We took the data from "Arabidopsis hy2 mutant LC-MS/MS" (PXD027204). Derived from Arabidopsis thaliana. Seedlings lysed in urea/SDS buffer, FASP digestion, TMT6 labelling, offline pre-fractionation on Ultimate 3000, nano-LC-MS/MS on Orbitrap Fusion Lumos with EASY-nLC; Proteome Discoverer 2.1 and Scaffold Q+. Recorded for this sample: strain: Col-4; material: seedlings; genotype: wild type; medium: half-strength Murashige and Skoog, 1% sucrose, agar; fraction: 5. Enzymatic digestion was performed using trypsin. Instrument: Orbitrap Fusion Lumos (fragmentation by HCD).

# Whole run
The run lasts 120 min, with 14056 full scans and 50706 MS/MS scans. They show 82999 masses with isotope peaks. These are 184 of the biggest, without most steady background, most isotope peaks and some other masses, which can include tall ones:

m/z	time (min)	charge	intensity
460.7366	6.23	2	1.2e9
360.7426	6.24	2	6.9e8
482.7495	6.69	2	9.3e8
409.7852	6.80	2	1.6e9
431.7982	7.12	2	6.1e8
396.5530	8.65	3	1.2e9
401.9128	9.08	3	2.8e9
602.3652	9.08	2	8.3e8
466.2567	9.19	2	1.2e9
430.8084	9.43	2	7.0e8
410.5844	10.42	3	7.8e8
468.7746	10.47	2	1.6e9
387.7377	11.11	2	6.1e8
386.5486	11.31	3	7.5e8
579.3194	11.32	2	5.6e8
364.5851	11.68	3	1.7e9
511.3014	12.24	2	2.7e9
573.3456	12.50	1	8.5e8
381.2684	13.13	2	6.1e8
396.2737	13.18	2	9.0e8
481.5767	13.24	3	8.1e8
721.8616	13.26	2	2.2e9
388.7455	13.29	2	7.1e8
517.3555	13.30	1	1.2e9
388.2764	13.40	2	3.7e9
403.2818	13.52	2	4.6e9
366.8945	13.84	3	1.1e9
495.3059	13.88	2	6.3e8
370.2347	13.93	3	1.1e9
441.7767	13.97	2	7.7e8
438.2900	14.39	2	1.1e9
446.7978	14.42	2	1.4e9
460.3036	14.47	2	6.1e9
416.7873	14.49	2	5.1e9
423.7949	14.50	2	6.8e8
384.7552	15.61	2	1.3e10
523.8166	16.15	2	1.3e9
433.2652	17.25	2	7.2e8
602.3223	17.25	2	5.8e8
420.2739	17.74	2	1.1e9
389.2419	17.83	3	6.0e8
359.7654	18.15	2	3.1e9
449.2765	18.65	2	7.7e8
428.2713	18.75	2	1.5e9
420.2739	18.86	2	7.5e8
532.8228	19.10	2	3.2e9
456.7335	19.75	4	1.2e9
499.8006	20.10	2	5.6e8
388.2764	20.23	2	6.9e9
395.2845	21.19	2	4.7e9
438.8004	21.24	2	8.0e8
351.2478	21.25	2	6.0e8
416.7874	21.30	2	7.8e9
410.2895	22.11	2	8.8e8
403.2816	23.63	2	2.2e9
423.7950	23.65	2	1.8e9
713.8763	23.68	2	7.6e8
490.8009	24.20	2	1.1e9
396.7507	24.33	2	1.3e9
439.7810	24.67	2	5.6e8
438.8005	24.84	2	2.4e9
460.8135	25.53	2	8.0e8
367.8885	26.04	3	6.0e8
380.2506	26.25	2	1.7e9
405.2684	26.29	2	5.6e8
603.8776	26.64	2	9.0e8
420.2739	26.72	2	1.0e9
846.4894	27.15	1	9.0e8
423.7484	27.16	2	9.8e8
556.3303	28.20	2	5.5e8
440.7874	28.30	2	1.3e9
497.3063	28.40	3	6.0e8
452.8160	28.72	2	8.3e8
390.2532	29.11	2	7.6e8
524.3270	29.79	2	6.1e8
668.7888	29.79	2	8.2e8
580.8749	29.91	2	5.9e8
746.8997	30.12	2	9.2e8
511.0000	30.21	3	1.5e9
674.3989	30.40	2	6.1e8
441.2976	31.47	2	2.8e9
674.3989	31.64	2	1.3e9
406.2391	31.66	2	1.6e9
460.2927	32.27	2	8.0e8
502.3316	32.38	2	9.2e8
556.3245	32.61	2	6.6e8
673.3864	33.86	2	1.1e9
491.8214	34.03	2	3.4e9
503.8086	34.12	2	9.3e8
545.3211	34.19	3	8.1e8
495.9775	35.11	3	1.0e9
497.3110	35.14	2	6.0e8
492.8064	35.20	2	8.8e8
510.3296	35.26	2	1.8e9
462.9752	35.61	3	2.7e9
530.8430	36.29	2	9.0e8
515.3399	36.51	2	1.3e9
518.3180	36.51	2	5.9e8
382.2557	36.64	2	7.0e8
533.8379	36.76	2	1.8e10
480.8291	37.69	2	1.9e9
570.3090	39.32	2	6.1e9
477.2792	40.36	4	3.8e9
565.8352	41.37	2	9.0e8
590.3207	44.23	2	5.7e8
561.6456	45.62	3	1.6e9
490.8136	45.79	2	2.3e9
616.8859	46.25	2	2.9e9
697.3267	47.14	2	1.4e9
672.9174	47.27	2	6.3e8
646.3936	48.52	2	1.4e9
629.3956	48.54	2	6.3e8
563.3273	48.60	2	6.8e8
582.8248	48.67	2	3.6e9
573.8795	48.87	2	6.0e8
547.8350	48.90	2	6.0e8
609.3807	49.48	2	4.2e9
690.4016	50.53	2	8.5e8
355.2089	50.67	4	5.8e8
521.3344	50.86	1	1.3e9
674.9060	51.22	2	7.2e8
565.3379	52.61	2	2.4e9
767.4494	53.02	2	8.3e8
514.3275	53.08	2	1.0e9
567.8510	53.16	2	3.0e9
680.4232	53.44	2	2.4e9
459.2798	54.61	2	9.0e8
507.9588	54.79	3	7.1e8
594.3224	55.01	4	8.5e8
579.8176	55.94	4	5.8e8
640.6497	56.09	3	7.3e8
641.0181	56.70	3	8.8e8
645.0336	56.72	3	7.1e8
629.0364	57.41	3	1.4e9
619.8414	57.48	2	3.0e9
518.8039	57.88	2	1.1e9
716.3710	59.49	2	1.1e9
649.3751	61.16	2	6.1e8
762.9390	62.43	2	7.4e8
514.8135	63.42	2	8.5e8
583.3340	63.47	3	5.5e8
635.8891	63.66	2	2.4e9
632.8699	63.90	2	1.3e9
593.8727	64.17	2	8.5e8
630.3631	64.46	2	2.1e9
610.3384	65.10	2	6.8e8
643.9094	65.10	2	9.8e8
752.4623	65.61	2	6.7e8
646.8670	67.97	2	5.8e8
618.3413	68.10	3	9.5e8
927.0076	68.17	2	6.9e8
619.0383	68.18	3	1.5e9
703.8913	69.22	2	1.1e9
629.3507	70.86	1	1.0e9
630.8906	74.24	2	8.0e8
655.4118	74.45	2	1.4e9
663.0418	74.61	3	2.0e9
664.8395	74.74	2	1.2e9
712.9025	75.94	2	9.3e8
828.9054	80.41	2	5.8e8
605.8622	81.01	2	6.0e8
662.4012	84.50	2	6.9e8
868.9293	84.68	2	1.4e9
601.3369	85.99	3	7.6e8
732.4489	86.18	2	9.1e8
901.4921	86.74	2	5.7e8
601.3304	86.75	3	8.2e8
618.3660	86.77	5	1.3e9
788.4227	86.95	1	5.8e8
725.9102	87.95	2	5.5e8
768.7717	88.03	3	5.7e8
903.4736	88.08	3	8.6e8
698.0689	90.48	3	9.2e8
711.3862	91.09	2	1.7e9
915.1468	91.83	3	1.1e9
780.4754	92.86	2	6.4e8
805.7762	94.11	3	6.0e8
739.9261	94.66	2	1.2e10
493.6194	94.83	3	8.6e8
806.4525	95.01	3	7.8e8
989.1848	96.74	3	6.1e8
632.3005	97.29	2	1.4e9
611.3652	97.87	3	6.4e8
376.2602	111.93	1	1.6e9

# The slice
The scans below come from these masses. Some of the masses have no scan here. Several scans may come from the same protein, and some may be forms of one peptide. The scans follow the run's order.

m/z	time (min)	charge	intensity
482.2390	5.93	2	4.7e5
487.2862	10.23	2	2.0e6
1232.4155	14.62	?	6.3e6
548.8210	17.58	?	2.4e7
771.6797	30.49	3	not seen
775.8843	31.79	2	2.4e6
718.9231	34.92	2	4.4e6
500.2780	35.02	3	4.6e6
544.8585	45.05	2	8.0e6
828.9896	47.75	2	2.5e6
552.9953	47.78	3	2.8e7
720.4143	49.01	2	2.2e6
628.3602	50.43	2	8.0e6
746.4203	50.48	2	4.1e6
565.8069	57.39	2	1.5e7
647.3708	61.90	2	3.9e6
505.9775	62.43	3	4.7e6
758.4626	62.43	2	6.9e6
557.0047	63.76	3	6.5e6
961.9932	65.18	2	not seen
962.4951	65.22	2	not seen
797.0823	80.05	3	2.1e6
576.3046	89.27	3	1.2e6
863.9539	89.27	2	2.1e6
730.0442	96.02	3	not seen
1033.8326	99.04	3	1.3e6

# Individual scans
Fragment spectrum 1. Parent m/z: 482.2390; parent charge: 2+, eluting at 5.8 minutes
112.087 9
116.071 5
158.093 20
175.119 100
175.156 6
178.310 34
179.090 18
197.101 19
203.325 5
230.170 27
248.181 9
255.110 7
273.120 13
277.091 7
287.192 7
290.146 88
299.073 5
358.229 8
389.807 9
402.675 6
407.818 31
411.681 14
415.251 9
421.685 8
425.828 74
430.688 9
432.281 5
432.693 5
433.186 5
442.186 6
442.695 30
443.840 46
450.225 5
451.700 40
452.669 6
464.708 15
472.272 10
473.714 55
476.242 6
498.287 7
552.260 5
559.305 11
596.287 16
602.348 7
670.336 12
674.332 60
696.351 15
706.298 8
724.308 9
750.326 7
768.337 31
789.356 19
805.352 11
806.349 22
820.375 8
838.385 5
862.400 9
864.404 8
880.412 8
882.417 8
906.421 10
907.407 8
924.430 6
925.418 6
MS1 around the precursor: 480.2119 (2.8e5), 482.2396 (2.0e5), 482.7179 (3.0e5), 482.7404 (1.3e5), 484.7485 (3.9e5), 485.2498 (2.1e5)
Call: [TMT6plex]-GQGSDDR (prob. 75%); alternatively another sequence or form (prob. 25%)
Source protein: Ubiquitin-like domain-containing protein (Q9FH07), if the peptide is right
Matched peaks: 112.087: Imm-R-17; 158.093: y1-17; 175.119: y1; 230.170: whole tag; 273.120: y2-17; 287.192: b1; 290.146: y2; 415.251: b2; 472.272: b3; 559.305: b4; 674.332: b5; 789.356: b6

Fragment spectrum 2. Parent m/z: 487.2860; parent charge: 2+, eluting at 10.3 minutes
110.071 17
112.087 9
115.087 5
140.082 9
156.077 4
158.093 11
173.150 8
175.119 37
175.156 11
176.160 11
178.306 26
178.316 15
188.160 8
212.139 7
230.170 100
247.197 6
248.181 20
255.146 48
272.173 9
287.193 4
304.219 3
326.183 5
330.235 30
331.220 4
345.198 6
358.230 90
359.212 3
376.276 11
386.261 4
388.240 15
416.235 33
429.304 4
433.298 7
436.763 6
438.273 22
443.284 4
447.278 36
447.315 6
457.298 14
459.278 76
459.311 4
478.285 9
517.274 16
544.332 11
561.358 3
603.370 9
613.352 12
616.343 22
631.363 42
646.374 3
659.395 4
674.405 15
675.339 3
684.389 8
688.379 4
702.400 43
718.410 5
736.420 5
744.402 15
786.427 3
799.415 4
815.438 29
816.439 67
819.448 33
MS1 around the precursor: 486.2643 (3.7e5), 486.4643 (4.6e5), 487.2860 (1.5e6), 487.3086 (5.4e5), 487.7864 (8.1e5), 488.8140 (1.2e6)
Call: [TMT6plex]-QVSSAPR (prob. 99%)
Source protein: Kinesin-like protein KIN-7D, mitochondrial (KIN7D, Q8W5R5)
Matched peaks: 112.087: Imm-R-17; 158.093: y1-17; 175.119: y1; 230.170: whole tag; 255.146: y2-17; 272.173: y2; 326.183: y3-17; 330.235: a1; 358.230: b1; 429.304: a2; 457.298: b2; 478.285: prec-18^2; 517.274: y5; 544.332: b3; 603.370: a4; 613.352: b4-18; 616.343: y6; 631.363: b4; 674.405: a5; 684.389: b5-18; 702.400: b5

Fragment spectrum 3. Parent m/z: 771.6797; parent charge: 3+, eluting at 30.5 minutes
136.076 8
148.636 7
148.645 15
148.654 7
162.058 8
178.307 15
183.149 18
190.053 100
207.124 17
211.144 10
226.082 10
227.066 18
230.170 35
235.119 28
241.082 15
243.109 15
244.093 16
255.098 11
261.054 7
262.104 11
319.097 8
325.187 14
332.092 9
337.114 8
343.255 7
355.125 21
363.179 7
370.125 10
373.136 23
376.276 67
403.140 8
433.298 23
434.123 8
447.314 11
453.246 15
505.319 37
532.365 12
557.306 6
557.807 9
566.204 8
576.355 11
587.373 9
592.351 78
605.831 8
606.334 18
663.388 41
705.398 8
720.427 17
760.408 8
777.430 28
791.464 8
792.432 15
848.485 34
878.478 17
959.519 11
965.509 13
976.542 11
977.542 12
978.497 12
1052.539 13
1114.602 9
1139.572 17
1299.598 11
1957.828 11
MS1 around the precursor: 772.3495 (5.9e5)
Call: [Acetyl]-M[Oxidation]EDQPINQC[Carbamidomethyl]SSSTNASEK[TMT6plex] (prob. 99%)
Source protein: Ubiquitin-like domain-containing protein (Q9FH07)
Matched peaks: 162.058: a1; 183.149: int(PI-28); 190.053: b1; 211.144: int(PI); 230.170: whole tag; 243.109: int(NQ); 244.093: int(DQ); 255.098: b2-64; 262.104: int(SSS); 319.097: b2; 325.187: int(PIN); 355.125: int(EDQ-18); 370.125: b3-64; 373.136: int(EDQ); 376.276: y1; 403.140: int(NQC[Carbamidomethyl]); 434.123: b3; 453.246: int(QPIN); 505.319: y2; 592.351: y3; 663.388: y4; 760.408: y5-17; 777.430: y5; 878.478: y6; 965.509: y7; 1052.539: y8; 1139.572: y9; 1299.598: y10

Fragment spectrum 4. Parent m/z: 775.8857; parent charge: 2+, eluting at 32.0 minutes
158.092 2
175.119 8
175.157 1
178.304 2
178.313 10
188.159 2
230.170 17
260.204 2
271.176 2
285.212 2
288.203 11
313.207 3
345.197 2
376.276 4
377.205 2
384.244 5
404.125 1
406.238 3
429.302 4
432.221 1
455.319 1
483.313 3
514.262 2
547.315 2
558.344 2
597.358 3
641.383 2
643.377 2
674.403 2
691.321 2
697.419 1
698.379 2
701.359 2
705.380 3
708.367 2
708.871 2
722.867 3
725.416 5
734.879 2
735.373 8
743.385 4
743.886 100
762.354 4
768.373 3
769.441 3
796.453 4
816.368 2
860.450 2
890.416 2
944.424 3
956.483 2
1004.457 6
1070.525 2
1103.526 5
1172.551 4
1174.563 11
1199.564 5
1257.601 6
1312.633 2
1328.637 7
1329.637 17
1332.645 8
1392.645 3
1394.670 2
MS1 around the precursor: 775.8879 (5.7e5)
Call: [TMT6plex]-M[Oxidation]AVNQAC[Carbamidomethyl]NELR (prob. 99%)
Source protein: Ubiquitin-like modifier-activating enzyme 5 (At1g05350, O23034)
Matched peaks: 158.092: y1-17; 175.119: y1; 230.170: whole tag; 271.176: y2-17; 288.203: y2; 377.205: b1; 384.244: b2-64; 483.313: b3-64; 514.262: y4-17; 547.315: b3; 597.358: b4-64; 691.321: y5; 725.416: b5-64; 743.886: prec-64^2; 762.354: y6; 796.453: b6-64; 860.450: b6; 890.416: y7; 956.483: b7-64; 1004.457: y8; 1070.525: b8-64; 1103.526: y9; 1174.563: y10; 1199.564: b9-64

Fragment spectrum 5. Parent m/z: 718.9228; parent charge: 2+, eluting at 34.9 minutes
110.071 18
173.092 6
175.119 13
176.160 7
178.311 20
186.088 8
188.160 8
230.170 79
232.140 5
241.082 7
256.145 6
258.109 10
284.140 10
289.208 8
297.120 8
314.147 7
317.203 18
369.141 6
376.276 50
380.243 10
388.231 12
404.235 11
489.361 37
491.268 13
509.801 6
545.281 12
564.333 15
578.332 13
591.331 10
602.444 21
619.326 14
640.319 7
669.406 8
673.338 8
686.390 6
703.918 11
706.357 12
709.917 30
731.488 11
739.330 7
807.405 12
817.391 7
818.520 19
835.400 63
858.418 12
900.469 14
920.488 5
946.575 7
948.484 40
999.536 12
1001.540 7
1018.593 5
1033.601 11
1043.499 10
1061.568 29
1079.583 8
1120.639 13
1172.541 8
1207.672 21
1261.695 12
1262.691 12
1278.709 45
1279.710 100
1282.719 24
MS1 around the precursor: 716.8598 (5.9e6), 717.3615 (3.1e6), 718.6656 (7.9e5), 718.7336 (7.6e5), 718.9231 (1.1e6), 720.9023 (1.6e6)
Call: [TMT6plex]-SSSQSEILK[TMT6plex] (prob. 99%)
Source protein: Aspartate carbamoyltransferase, chloroplastic (PYRB, P49077)
Matched peaks: 230.170: whole tag; 289.208: a1; 317.203: b1; 376.276: y1; 404.235: b2; 489.361: y2; 491.268: b3; 591.331: a4; 602.444: y3; 619.326: b4; 706.357: b5; 709.917: prec-18^2; 731.488: y4; 807.405: a6; 817.391: b6-18; 818.520: y5; 835.400: b6; 920.488: a7; 946.575: y6; 948.484: b7; 1033.601: y7; 1061.568: b8; 1120.639: y8

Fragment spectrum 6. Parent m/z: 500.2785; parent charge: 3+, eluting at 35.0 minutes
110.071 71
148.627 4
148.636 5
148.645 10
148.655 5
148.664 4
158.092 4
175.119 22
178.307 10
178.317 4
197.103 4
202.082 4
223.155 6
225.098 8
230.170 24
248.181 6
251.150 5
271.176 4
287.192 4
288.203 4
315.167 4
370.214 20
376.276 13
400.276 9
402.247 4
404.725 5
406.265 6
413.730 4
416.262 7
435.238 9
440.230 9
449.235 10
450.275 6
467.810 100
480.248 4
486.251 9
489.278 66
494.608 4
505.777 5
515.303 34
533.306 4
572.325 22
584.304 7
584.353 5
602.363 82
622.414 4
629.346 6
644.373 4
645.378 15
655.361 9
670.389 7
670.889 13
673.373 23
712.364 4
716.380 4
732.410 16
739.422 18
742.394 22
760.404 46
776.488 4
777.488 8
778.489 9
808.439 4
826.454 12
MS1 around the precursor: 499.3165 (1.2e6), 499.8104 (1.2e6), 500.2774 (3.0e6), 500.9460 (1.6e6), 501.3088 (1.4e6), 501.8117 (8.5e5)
Call: [TMT6plex]-GLDGTSHLSNIR (prob. 99%)
Source protein: 1-aminocyclopropane-1-carboxylate oxidase homolog 12 (At5g59540, Q9LTH7)
Matched peaks: 110.071: Imm-H; 158.092: y1-17; 175.119: y1; 197.103: int(SH-28); 202.082: int(SN); 223.155: int(HL-28); 225.098: int(SH); 230.170: whole tag; 251.150: int(HL); 271.176: y2-17; 287.192: b1; 288.203: y2; 315.167: int(LSN); 370.214: y6^2; 400.276: b2; 402.247: y3; 404.725: y7-18^2; 413.730: y7^2; 440.230: b7-18^2; 449.235: b7^2; 489.278: y4; 505.777: b8^2; 515.303: b3; 572.325: b4; 584.353: y5-18; 602.363: y5; 645.378: a5; 655.361: b5-18; 673.373: b5; 732.410: a6; 739.422: y6; 742.394: b6-18; 760.404: b6; 808.439: y7-18; 826.454: y7

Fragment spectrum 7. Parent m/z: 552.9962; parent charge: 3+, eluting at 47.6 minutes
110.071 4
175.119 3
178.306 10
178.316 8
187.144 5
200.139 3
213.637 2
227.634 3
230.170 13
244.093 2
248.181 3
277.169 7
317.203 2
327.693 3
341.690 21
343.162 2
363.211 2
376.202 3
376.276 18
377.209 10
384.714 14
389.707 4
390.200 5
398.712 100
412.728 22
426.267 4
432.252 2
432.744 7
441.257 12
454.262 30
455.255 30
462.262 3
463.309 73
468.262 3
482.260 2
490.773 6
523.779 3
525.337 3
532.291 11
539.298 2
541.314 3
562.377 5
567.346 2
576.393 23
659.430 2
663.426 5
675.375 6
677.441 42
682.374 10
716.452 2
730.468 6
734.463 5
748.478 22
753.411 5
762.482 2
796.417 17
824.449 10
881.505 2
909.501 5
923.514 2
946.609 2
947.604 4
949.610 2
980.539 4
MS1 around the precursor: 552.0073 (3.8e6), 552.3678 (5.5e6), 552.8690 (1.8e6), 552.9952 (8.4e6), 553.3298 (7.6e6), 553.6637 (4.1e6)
Call: [TMT6plex]-SHVENLATLSK[TMT6plex] (prob. 99%)
Source protein: Ubiquitin-like modifier-activating enzyme 5 (At1g05350, O23034)
Matched peaks: 110.071: Imm-H; 227.634: b2^2; 230.170: whole tag; 244.093: int(EN); 277.169: b3^2; 317.203: b1; 341.690: b4^2; 343.162: int(VEN); 376.276: y1; 389.707: b5-18^2; 390.200: b5-17^2; 398.712: b5^2; 426.267: a2; 454.262: b2; 455.255: b6^2; 463.309: y2; 482.260: b7-17^2; 490.773: b7^2; 525.337: a3; 532.291: b8-18^2; 576.393: y3; 659.430: y4-18; 677.441: y4; 682.374: b4; 730.468: y5-18; 748.478: y5; 796.417: b5; 881.505: a6; 909.501: b6; 980.539: b7

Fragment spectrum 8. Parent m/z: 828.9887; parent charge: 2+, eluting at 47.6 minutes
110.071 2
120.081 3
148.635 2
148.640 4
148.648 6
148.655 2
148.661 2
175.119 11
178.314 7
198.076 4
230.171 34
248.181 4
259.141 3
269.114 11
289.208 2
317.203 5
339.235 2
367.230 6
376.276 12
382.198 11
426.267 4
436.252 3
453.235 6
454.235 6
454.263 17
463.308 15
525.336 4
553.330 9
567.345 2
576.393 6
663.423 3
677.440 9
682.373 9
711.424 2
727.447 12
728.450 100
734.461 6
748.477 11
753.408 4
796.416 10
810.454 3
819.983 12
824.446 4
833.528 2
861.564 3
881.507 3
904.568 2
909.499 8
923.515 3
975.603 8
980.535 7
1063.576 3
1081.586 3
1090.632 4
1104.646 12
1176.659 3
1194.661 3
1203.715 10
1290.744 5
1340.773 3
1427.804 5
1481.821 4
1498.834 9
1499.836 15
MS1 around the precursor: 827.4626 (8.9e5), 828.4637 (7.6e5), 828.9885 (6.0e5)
Same neutral mass as scan 7, in a different charge state and at about the same time. Recurring here: scan 7's b5, b6, b7, y1, y2, y3, y4 and y5.
Call: [TMT6plex]-SHVENLATLSK[TMT6plex] (prob. 99%)
Source protein: Ubiquitin-like modifier-activating enzyme 5 (At1g05350, O23034)
Matched peaks: 110.071: Imm-H; 230.171: whole tag; 289.208: a1; 317.203: b1; 376.276: y1; 426.267: a2; 436.252: b2-18; 454.263: b2; 463.308: y2; 525.336: a3; 553.330: b3; 576.393: y3; 677.440: y4; 682.373: b4; 748.477: y5; 796.416: b5; 819.983: prec-18^2; 861.564: y6; 881.507: a6; 909.499: b6; 975.603: y7; 980.535: b7; 1063.576: b8-18; 1081.586: b8; 1104.646: y8; 1176.659: b9-18; 1194.661: b9; 1203.715: y9; 1340.773: y10

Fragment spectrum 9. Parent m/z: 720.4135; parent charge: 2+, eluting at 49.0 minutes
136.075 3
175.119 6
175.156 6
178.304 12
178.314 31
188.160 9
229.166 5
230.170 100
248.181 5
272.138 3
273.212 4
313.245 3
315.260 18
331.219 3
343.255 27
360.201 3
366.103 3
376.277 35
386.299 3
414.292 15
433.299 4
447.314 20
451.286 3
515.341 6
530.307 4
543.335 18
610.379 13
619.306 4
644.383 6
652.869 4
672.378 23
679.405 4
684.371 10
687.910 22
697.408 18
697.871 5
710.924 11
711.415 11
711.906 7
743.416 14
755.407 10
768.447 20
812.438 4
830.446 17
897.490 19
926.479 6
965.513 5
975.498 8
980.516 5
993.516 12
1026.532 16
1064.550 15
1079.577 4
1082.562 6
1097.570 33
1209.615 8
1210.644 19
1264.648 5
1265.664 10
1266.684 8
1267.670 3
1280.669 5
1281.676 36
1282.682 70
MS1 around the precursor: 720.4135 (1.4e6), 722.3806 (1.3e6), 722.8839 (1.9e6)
Call: [TMT6plex]-LAEEASYAK[TMT6plex] (prob. 99%)
Source protein: Kinesin-like protein KIN-7D, mitochondrial (KIN7D, Q8W5R5) (or a close relative)
Matched peaks: 136.075: Imm-Y; 230.170: whole tag; 315.260: a1; 343.255: b1; 376.277: y1; 386.299: a2; 414.292: b2; 447.314: y2; 515.341: a3; 543.335: b3; 610.379: y3; 644.383: a4; 672.378: b4; 679.405: y4-18; 697.408: y4; 711.906: prec-17^2; 743.416: b5; 768.447: y5; 812.438: b6-18; 830.446: b6; 897.490: y6; 965.513: a7; 975.498: b7-18; 993.516: b7; 1026.532: y7; 1064.550: b8; 1097.570: y8

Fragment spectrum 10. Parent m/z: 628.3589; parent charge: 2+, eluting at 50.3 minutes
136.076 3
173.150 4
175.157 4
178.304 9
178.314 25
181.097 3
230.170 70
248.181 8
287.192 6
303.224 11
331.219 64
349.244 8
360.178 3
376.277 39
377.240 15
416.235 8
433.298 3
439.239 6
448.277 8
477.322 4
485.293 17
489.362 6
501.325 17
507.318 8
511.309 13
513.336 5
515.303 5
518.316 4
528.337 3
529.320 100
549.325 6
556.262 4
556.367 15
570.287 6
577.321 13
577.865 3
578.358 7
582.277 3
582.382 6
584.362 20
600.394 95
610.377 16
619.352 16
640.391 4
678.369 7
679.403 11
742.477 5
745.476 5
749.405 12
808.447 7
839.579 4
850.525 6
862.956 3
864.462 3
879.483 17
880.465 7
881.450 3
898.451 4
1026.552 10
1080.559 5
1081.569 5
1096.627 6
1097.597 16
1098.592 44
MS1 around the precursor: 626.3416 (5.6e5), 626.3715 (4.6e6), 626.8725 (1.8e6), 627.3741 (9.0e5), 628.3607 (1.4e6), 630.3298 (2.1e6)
Call: [TMT6plex]-FAETAMK[TMT6plex] (prob. 99%)
Source protein: Receptor-like protein kinase FERONIA (FER, Q9SCZ4)
Matched peaks: 230.170: whole tag; 349.244: a1; 376.277: y1; 377.240: b1; 448.277: b2; 507.318: y2; 549.325: a3; 577.321: b3; 578.358: y3; 619.352: prec-18^2; 678.369: b4; 679.403: y4; 749.405: b5; 808.447: y5; 879.483: y6

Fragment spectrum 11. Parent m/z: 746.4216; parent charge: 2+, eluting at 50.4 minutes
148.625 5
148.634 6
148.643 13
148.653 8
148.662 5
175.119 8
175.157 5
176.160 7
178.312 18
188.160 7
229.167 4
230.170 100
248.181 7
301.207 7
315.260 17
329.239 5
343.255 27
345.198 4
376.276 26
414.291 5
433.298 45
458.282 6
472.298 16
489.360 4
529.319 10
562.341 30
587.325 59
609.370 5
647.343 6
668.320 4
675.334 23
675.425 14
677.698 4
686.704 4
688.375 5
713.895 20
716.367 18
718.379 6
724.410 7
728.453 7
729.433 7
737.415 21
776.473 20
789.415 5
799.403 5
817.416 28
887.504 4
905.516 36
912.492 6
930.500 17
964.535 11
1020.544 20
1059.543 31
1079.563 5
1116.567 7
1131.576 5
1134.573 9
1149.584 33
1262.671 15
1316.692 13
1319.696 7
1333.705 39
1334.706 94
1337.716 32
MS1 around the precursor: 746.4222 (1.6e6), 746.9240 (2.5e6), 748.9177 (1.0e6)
Call: [TMT6plex]-IEDETIEGK[TMT6plex] (prob. 99%)
Source protein: GTPase Der (AXX17_At3g12040, A0A178VLJ5)
Matched peaks: 230.170: whole tag; 315.260: a1; 343.255: b1; 376.276: y1; 433.298: y2; 472.298: b2; 562.341: y3; 587.325: b3; 675.425: y4; 688.375: a4; 716.367: b4; 737.415: prec-18^2; 776.473: y5; 799.403: b5-18; 817.416: b5; 887.504: y6-18; 905.516: y6; 912.492: b6-18; 930.500: b6; 1020.544: y7; 1059.543: b7; 1116.567: b8; 1131.576: y8-18; 1149.584: y8

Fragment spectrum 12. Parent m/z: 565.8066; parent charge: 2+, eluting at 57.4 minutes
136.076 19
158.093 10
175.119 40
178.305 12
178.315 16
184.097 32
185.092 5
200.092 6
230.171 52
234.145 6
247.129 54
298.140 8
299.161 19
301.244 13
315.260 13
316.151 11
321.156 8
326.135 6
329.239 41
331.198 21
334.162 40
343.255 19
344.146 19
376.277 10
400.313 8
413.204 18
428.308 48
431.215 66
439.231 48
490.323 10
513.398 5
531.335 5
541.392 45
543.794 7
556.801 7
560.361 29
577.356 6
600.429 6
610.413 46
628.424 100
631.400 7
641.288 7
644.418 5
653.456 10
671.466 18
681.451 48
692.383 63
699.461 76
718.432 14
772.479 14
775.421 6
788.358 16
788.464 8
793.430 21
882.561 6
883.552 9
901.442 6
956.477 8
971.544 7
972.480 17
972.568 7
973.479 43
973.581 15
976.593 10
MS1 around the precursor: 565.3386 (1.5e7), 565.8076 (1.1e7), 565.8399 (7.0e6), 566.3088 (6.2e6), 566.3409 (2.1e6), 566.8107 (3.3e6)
Call: [TMT6plex]-LFSDTYR (prob. 99%)
Source protein: GTPase Der (AXX17_At3g12040, A0A178VLJ5)
Matched peaks: 136.076: Imm-Y; 158.093: y1-17; 175.119: y1; 230.171: whole tag; 315.260: a1; 321.156: y2-17; 343.255: b1; 439.231: y3; 490.323: b2; 556.801: prec-18^2; 577.356: b3; 641.288: y5; 692.383: b4; 775.421: b5-18; 788.358: y6; 793.430: b5

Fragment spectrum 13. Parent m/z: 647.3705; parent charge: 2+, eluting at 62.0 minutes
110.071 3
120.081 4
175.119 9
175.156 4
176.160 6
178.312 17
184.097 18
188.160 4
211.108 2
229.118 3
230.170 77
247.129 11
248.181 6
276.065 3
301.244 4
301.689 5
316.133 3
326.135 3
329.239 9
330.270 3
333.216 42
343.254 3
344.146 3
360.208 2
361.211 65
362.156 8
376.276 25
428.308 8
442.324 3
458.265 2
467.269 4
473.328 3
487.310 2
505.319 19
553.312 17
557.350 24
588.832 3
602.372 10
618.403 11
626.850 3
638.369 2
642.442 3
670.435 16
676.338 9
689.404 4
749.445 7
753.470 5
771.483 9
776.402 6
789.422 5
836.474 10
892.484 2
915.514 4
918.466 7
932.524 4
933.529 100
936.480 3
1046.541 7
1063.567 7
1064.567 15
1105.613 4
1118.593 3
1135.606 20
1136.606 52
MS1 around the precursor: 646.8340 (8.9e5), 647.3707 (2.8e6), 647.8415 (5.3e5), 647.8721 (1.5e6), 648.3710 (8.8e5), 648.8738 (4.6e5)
Call: [TMT6plex]-MPSMIEK[TMT6plex] (prob. 99%)
Source protein: GTPase Der (AXX17_At3g12040, A0A178VLJ5)
Matched peaks: 230.170: whole tag; 316.133: int(PSM); 333.216: a1; 361.211: b1; 376.276: y1; 458.265: b2; 467.269: y6^2; 487.310: y2-18; 505.319: y2; 618.403: y3; 638.369: prec-18^2; 676.338: b4; 749.445: y4; 789.422: b5; 836.474: y5; 915.514: y6-18; 918.466: b6; 933.529: y6

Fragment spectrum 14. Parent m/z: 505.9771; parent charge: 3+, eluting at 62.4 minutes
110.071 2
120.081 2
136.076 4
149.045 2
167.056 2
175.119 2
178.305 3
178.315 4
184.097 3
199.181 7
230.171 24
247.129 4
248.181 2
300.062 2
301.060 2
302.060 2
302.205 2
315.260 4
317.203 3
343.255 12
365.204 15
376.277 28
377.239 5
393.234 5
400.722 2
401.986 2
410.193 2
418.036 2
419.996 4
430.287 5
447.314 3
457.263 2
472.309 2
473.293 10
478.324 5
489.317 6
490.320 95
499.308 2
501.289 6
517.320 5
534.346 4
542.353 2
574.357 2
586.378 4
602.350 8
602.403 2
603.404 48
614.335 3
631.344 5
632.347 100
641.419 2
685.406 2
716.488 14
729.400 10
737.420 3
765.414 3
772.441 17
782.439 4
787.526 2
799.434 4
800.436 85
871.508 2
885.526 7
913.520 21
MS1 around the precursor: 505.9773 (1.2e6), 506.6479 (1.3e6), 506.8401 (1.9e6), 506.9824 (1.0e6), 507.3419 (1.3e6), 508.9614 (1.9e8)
Call: [TMT6plex]-SLSDPALINK[TMT6plex] (prob. 99%)
Source protein: Ubiquitin-like modifier-activating enzyme 5 (At1g05350, O23034)
Matched peaks: 230.171: whole tag; 302.205: y3^2; 317.203: b1; 376.277: y1; 430.287: b2; 472.309: y2-18; 473.293: y2-17; 490.320: y2; 499.308: b3-18; 517.320: b3; 586.378: y3-17; 603.404: y3; 614.335: b4-18; 632.347: b4; 716.488: y4; 729.400: b5; 772.441: a6; 787.526: y5; 800.436: b6; 885.526: a7; 913.520: b7

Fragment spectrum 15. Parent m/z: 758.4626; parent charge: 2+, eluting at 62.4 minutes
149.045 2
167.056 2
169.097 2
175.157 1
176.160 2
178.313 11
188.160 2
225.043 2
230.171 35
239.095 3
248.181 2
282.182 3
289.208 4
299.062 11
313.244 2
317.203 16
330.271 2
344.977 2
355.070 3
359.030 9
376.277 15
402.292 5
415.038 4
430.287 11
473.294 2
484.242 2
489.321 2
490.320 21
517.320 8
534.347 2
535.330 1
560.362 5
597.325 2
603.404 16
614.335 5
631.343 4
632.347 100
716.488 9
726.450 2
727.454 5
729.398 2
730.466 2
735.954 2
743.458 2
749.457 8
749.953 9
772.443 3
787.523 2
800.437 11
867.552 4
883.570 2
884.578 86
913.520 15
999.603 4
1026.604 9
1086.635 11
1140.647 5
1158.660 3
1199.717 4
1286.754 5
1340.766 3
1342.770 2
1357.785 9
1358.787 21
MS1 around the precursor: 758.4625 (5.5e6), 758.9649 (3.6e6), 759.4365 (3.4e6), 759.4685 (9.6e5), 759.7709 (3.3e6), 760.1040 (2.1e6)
The same neutral mass as scan 14, at another charge and at about the same time. Shared peaks include that scan's b5, b6, b7, y1, y2, y3, y4 and y5.
Call: [TMT6plex]-SLSDPALINK[TMT6plex] (prob. 99%)
Source protein: Ubiquitin-like modifier-activating enzyme 5 (At1g05350, O23034)
Matched peaks: 169.097: int(PA); 230.171: whole tag; 282.182: int(PAL); 289.208: a1; 317.203: b1; 376.277: y1; 402.292: a2; 430.287: b2; 473.294: y2-17; 489.321: a3; 490.320: y2; 517.320: b3; 603.404: y3; 614.335: b4-18; 632.347: b4; 716.488: y4; 729.398: b5; 749.457: prec-18^2; 749.953: prec-17^2; 772.443: a6; 787.523: y5; 800.437: b6; 867.552: y6-17; 884.578: y6; 913.520: b7; 999.603: y7; 1026.604: b8; 1086.635: y8; 1140.647: b9; 1199.717: y9

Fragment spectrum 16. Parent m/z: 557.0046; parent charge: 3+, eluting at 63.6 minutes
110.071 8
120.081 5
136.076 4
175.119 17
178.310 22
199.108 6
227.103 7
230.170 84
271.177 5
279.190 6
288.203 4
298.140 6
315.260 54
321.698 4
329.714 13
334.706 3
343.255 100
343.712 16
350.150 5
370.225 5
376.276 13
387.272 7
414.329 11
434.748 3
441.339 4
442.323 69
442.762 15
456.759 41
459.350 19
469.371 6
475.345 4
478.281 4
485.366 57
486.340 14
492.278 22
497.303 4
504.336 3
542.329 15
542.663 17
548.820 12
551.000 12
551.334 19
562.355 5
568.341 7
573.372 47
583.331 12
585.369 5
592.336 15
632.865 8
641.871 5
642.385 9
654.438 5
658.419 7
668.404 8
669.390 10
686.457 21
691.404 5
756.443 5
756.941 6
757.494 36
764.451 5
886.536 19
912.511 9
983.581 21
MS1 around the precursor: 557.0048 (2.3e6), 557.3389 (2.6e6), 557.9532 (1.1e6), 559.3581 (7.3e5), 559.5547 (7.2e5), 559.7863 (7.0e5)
Call: [TMT6plex]-RGAATPEALSVVLR (prob. 99%)
Source protein: Ubiquitin-like domain-containing protein (Q9FH07)
Matched peaks: 175.119: y1; 230.170: whole tag; 271.177: y2-17; 288.203: y2; 298.140: int(PEA); 334.706: b5-18^2; 343.712: b5^2; 387.272: y3; 456.759: b7^2; 486.340: y4; 492.278: b8^2; 497.303: b3-17; 548.820: b9^2; 551.000: prec-18^3; 551.334: prec-17^3; 568.341: b4-17; 573.372: y5; 583.331: b10-18^2; 585.369: b4; 592.336: b10^2; 632.865: b11-18^2; 641.871: b11^2; 668.404: b5-18; 669.390: b5-17; 686.457: y6; 691.404: b12^2; 757.494: y7; 886.536: y8; 912.511: b7; 983.581: y9

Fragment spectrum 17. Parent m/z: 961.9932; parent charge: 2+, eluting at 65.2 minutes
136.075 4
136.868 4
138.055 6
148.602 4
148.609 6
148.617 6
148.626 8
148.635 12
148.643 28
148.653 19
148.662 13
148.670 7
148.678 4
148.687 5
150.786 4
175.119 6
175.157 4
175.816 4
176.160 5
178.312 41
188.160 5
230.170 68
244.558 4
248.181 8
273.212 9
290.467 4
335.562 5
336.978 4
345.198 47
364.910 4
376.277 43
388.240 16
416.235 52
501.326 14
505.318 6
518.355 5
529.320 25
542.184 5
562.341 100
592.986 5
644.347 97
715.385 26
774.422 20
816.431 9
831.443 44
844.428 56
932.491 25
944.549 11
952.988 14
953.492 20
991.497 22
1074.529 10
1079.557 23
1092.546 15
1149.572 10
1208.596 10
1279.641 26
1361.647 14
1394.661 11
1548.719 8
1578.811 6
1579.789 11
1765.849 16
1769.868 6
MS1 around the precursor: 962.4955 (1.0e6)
Call: [TMT6plex]-DAIDAEFTGPDGEK[TMT6plex] (prob. 99%)
Source protein: GTPase Der (AXX17_At3g12040, A0A178VLJ5)
Matched peaks: 230.170: whole tag; 345.198: b1; 376.277: y1; 388.240: a2; 416.235: b2; 501.326: a3; 505.318: y2; 529.320: b3; 562.341: y3; 644.347: b4; 715.385: b5; 774.422: y5; 816.431: a6; 831.443: y6; 844.428: b6; 932.491: y7; 952.988: prec-18^2; 953.492: prec-18^2+i; 991.497: b7; 1074.529: b8-18; 1079.557: y8; 1092.546: b8; 1149.572: b9; 1208.596: y9; 1279.641: y10; 1361.647: b11; 1394.661: y11

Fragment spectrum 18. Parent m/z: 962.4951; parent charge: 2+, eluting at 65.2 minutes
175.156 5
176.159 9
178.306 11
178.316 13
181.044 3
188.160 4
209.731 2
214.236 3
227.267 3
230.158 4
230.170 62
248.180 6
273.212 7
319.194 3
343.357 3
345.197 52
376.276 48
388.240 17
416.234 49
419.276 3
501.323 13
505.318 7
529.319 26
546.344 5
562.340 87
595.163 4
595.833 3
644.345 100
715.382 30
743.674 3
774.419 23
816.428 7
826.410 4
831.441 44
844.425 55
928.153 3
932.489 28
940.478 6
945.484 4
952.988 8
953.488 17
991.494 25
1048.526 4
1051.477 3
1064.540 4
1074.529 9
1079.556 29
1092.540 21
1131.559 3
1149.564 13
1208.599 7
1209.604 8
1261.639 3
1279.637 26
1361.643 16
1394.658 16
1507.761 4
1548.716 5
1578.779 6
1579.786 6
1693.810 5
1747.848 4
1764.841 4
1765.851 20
Call: [TMT6plex]-DAIDAEFTGPDGEK[TMT6plex] selected as M+1 (prob. 99%)
Source protein: GTPase Der (AXX17_At3g12040, A0A178VLJ5)
Matched peaks: 230.170: whole tag; 345.197: b1; 376.276: y1; 388.240: a2; 416.234: b2; 501.323: a3; 505.318: y2; 529.319: b3; 562.340: y3; 644.345: b4; 715.382: b5; 774.419: y5; 816.428: a6; 826.410: b6-18; 831.441: y6; 844.425: b6; 932.489: y7; 952.988: prec-18^2; 953.488: prec-18^2+i; 991.494: b7; 1064.540: a8; 1074.529: b8-18; 1079.556: y8; 1092.540: b8; 1131.559: b9-18; 1149.564: b9; 1208.599: y9; 1209.604: y9+i; 1279.637: y10; 1361.643: b11; 1394.658: y11; 1507.761: y12; 1578.779: y13; 1579.786: y13+i

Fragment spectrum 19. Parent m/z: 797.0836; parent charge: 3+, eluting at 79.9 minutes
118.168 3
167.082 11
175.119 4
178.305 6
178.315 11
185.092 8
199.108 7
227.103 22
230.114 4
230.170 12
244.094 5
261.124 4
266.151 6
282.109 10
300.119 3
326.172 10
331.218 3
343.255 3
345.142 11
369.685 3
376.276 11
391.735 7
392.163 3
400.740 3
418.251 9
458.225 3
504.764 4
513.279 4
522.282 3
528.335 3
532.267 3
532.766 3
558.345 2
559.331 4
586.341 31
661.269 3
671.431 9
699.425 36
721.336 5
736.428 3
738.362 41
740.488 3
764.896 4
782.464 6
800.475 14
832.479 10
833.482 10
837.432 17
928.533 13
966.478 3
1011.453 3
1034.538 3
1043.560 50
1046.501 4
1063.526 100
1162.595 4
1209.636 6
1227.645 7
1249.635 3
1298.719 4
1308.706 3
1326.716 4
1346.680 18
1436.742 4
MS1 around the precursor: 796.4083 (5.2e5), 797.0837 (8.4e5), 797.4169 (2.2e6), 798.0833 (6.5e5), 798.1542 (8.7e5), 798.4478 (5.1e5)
Call: [TMT6plex]-TSPALTQDPSVPEVPYMTAR (prob. 99%)
Source protein: Receptor-like protein kinase FERONIA (FER, Q9SCZ4)
Matched peaks: 167.082: int(SP-18); 175.119: y1; 185.092: int(SP); 199.108: int(PE-28); 227.103: int(PE); 230.114: int(TQ); 230.170: whole tag; 244.094: int(QD); 261.124: int(PY); 282.109: int(DPS-18); 300.119: int(DPS); 326.172: int(VPE); 331.218: b1; 345.142: int(TQD); 369.685: y6^2; 392.163: int(PYM); 418.251: b2; 458.225: int(LTQD); 532.267: y9^2; 532.766: y9^2+i; 558.345: a4; 586.341: b4; 671.431: a5; 699.425: b5; 721.336: y6-17; 738.362: y6; 782.464: b6-18; 800.475: b6; 837.432: y7; 928.533: b7; 966.478: y8; 1043.560: b8; 1046.501: y9-17; 1063.526: y9; 1162.595: y10; 1209.636: b10-18; 1227.645: b10; 1249.635: y11; 1298.719: a11; 1308.706: b11-18; 1326.716: b11; 1346.680: y12

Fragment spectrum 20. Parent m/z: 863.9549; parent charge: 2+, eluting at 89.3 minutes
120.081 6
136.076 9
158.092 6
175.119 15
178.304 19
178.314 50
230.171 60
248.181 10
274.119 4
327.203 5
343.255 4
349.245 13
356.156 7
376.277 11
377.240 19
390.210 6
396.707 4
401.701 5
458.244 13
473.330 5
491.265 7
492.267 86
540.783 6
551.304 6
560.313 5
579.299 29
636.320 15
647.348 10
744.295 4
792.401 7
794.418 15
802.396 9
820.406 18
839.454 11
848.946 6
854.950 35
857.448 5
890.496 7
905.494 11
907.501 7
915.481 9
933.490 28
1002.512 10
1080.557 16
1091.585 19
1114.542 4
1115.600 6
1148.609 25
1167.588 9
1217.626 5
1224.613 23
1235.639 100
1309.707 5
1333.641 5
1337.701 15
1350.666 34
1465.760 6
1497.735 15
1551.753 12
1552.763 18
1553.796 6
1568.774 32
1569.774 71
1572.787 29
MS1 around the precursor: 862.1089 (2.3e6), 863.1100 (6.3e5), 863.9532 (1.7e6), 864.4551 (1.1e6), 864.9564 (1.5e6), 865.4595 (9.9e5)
Call: [TMT6plex]-FDSGPSLFSGLQSR (prob. 99%)
Source protein: Uncharacterized protein T8L23.23 (T8L23.23, Q9FVS7)
Matched peaks: 120.081: Imm-F; 158.092: y1-17; 175.119: y1; 230.171: whole tag; 349.245: a1; 377.240: b1; 390.210: y3; 492.267: b2; 551.304: a3; 560.313: y5; 579.299: b3; 636.320: b4; 647.348: y6; 794.418: y7; 802.396: b6-18; 820.406: b6; 854.950: prec-18^2; 905.494: a7; 907.501: y8; 915.481: b7-18; 933.490: b7; 1080.557: b8; 1091.585: y10; 1148.609: y11; 1167.588: b9; 1217.626: y12-18; 1224.613: b10; 1235.639: y12; 1309.707: a11; 1333.641: y13-17; 1337.701: b11; 1350.666: y13; 1465.760: b12

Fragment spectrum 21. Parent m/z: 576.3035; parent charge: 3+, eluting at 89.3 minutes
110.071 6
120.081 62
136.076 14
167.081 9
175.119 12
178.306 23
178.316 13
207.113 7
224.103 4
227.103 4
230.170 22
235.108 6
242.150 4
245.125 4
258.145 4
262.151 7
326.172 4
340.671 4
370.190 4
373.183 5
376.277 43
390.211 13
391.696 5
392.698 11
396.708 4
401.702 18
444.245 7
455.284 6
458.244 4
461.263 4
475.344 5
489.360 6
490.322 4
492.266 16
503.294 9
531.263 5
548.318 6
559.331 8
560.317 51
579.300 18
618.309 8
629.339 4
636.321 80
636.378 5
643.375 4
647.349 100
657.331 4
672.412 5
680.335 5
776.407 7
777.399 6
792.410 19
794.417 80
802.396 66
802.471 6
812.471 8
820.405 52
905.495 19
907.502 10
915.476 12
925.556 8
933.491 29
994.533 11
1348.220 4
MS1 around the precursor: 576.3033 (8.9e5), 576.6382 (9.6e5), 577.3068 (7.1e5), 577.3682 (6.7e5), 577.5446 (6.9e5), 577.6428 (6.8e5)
The same neutral mass as scan 20, in a different charge state and at about the same time. Recurring here: that scan's b6, b7, y1, y3, y5, y6, y7 and y8.
Call: [TMT6plex]-FDSGPSLFSGLQSR (prob. 99%)
Source protein: Uncharacterized protein T8L23.23 (T8L23.23, Q9FVS7)
Matched peaks: 120.081: Imm-F; 175.119: y1; 207.113: int(FS-28); 230.170: whole tag; 235.108: int(FS); 242.150: int(LQ); 245.125: y2-17; 258.145: int(SGL); 262.151: y2; 373.183: y3-17; 390.211: y3; 492.266: b2; 503.294: y4; 560.317: y5; 579.300: b3; 618.309: b4-18; 629.339: y6-18; 636.321: b4; 647.349: y6; 776.407: y7-18; 792.410: a6; 794.417: y7; 802.396: b6-18; 820.405: b6; 905.495: a7; 907.502: y8; 915.476: b7-18; 933.491: b7; 994.533: y9

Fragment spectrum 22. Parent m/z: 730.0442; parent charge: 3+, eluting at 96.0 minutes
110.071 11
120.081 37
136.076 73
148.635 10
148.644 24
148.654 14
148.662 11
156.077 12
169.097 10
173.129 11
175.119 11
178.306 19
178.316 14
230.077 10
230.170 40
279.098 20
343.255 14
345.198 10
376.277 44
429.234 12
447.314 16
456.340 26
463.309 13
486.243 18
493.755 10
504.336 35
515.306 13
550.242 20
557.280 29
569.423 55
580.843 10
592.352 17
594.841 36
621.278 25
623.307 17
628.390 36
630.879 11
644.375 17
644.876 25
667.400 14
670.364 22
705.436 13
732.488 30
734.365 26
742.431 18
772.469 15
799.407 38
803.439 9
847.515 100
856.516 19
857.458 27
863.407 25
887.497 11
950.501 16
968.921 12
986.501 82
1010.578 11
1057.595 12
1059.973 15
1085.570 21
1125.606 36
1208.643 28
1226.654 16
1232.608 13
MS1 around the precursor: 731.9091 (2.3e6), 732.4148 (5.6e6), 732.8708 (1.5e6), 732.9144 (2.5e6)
Call: [TMT6plex]-LLLYDYDTVELANM[Oxidation]NR (prob. 99%)
Source protein: Ubiquitin-like modifier-activating enzyme 5 (At1g05350, O23034)
Matched peaks: 136.076: Imm-Y; 175.119: y1; 230.170: whole tag; 343.255: b1; 456.340: b2; 486.243: y4-64; 550.242: y4; 557.280: y5-64; 569.423: b3; 621.278: y5; 670.364: y6-64; 732.488: b4; 734.365: y6; 799.407: y7-64; 847.515: b5; 863.407: y7; 1010.578: b6; 1125.606: b7; 1208.643: b8-18; 1226.654: b8

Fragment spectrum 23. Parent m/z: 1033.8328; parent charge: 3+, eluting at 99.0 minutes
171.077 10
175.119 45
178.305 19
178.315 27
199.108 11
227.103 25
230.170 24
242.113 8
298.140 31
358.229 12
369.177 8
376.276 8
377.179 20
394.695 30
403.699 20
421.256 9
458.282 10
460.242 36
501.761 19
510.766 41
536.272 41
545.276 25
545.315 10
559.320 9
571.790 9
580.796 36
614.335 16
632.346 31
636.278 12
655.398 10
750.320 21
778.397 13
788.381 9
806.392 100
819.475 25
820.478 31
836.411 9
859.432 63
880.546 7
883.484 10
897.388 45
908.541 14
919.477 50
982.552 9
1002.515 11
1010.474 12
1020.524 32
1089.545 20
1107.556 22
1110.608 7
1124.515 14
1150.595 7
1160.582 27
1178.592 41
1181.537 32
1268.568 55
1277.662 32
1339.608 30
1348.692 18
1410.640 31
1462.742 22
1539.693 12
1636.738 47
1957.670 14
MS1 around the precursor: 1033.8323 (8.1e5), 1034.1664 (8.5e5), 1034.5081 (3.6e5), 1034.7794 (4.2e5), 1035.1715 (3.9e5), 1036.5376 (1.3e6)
Call: [TMT6plex]-QPSQVNVQSMAQMIEHSDPPEDVFR selected as M+1 (prob. 65%); alternatively [TMT6plex]-QPSQVNVQSMAQ[Deamidated]MIEHSDPPEDVFR (prob. 15%); alternatively another sequence or form (prob. 20%)
The extra dalton could be deamidation or an isotope peak.
Source protein: Ubiquitin-like domain-containing protein (Q9FH07), if the peptide is right
Matched peaks, assuming the first: 175.119: y1; 230.170: whole tag; 358.229: b1; 421.256: y3; 859.432: y7; 883.484: b6; 982.552: b7; 1110.608: b8

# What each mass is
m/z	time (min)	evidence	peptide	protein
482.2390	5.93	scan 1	[TMT6plex]-GQGSDDR (uncertain)	Ubiquitin-like domain-containing protein (Q9FH07), if the peptide is right
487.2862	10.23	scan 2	[TMT6plex]-QVSSAPR	KIN7D
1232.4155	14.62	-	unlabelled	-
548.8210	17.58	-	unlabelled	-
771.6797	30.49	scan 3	[Acetyl]-M[Oxidation]EDQPINQC[Carbamidomethyl]SSSTNASEK[TMT6plex]	Ubiquitin-like domain-containing protein (Q9FH07)
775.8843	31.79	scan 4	[TMT6plex]-M[Oxidation]AVNQAC[Carbamidomethyl]NELR	At1g05350
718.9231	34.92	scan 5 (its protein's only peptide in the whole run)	[TMT6plex]-SSSQSEILK[TMT6plex]	PYRB (rests on one peptide)
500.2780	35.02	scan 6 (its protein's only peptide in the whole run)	[TMT6plex]-GLDGTSHLSNIR	At5g59540 (rests on one peptide)
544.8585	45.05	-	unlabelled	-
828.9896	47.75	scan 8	[TMT6plex]-SHVENLATLSK[TMT6plex]	At1g05350
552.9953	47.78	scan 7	[TMT6plex]-SHVENLATLSK[TMT6plex]	At1g05350
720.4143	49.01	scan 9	[TMT6plex]-LAEEASYAK[TMT6plex]	KIN7D (or a close relative)
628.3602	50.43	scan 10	[TMT6plex]-FAETAMK[TMT6plex]	FER
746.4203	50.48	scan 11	[TMT6plex]-IEDETIEGK[TMT6plex]	GTPase Der (A0A178VLJ5)
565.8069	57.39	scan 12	[TMT6plex]-LFSDTYR	GTPase Der (A0A178VLJ5)
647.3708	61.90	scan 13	[TMT6plex]-MPSMIEK[TMT6plex]	GTPase Der (A0A178VLJ5)
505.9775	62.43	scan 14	[TMT6plex]-SLSDPALINK[TMT6plex]	At1g05350
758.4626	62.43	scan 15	[TMT6plex]-SLSDPALINK[TMT6plex]	At1g05350
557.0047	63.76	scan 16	[TMT6plex]-RGAATPEALSVVLR	Ubiquitin-like domain-containing protein (Q9FH07)
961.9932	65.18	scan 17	[TMT6plex]-DAIDAEFTGPDGEK[TMT6plex]	GTPase Der (A0A178VLJ5)
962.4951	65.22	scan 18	[TMT6plex]-DAIDAEFTGPDGEK[TMT6plex] selected as M+1	GTPase Der (A0A178VLJ5)
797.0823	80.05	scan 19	[TMT6plex]-TSPALTQDPSVPEVPYMTAR	FER
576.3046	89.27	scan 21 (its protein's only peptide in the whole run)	[TMT6plex]-FDSGPSLFSGLQSR	T8L23.23 (rests on one peptide)
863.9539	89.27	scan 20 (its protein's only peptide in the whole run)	[TMT6plex]-FDSGPSLFSGLQSR	T8L23.23 (rests on one peptide)
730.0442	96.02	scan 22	[TMT6plex]-LLLYDYDTVELANM[Oxidation]NR	At1g05350
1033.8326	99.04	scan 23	[TMT6plex]-QPSQVNVQSMAQMIEHSDPPEDVFR selected as M+1 (uncertain)	Ubiquitin-like domain-containing protein (Q9FH07), if the peptide is right

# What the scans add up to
- Scans 2 and 9: 2 peptides of Kinesin-like protein KIN-7D, mitochondrial (KIN7D, Q8W5R5). These scans cover residues 775-783 and 954-960 of its 1055 residues. 1 of the peptides could also come from a close relative.
- Scans 3 and 16: 2 peptides of Ubiquitin-like domain-containing protein (Q9FH07). These scans cover residues 24-41 and 318-331 of its 902 residues. Scans 1 and 23 may belong here too.
- Scans 4, 7, 8, 14, 15 and 22: 4 peptides of Ubiquitin-like modifier-activating enzyme 5 (At1g05350, O23034). These scans cover residues 18-27, 30-40, 109-124 and 202-212 of its 431 residues.
- Scans 10 and 19: 2 peptides of Receptor-like protein kinase FERONIA (FER, Q9SCZ4). These scans cover residues 73-92 and 782-788 of its 895 residues.
- Scans 11, 12, 13, 17 and 18: 4 peptides of GTPase Der (AXX17_At3g12040, A0A178VLJ5). These scans cover residues 129-137, 253-259, 417-430 and 615-621 of its 675 residues.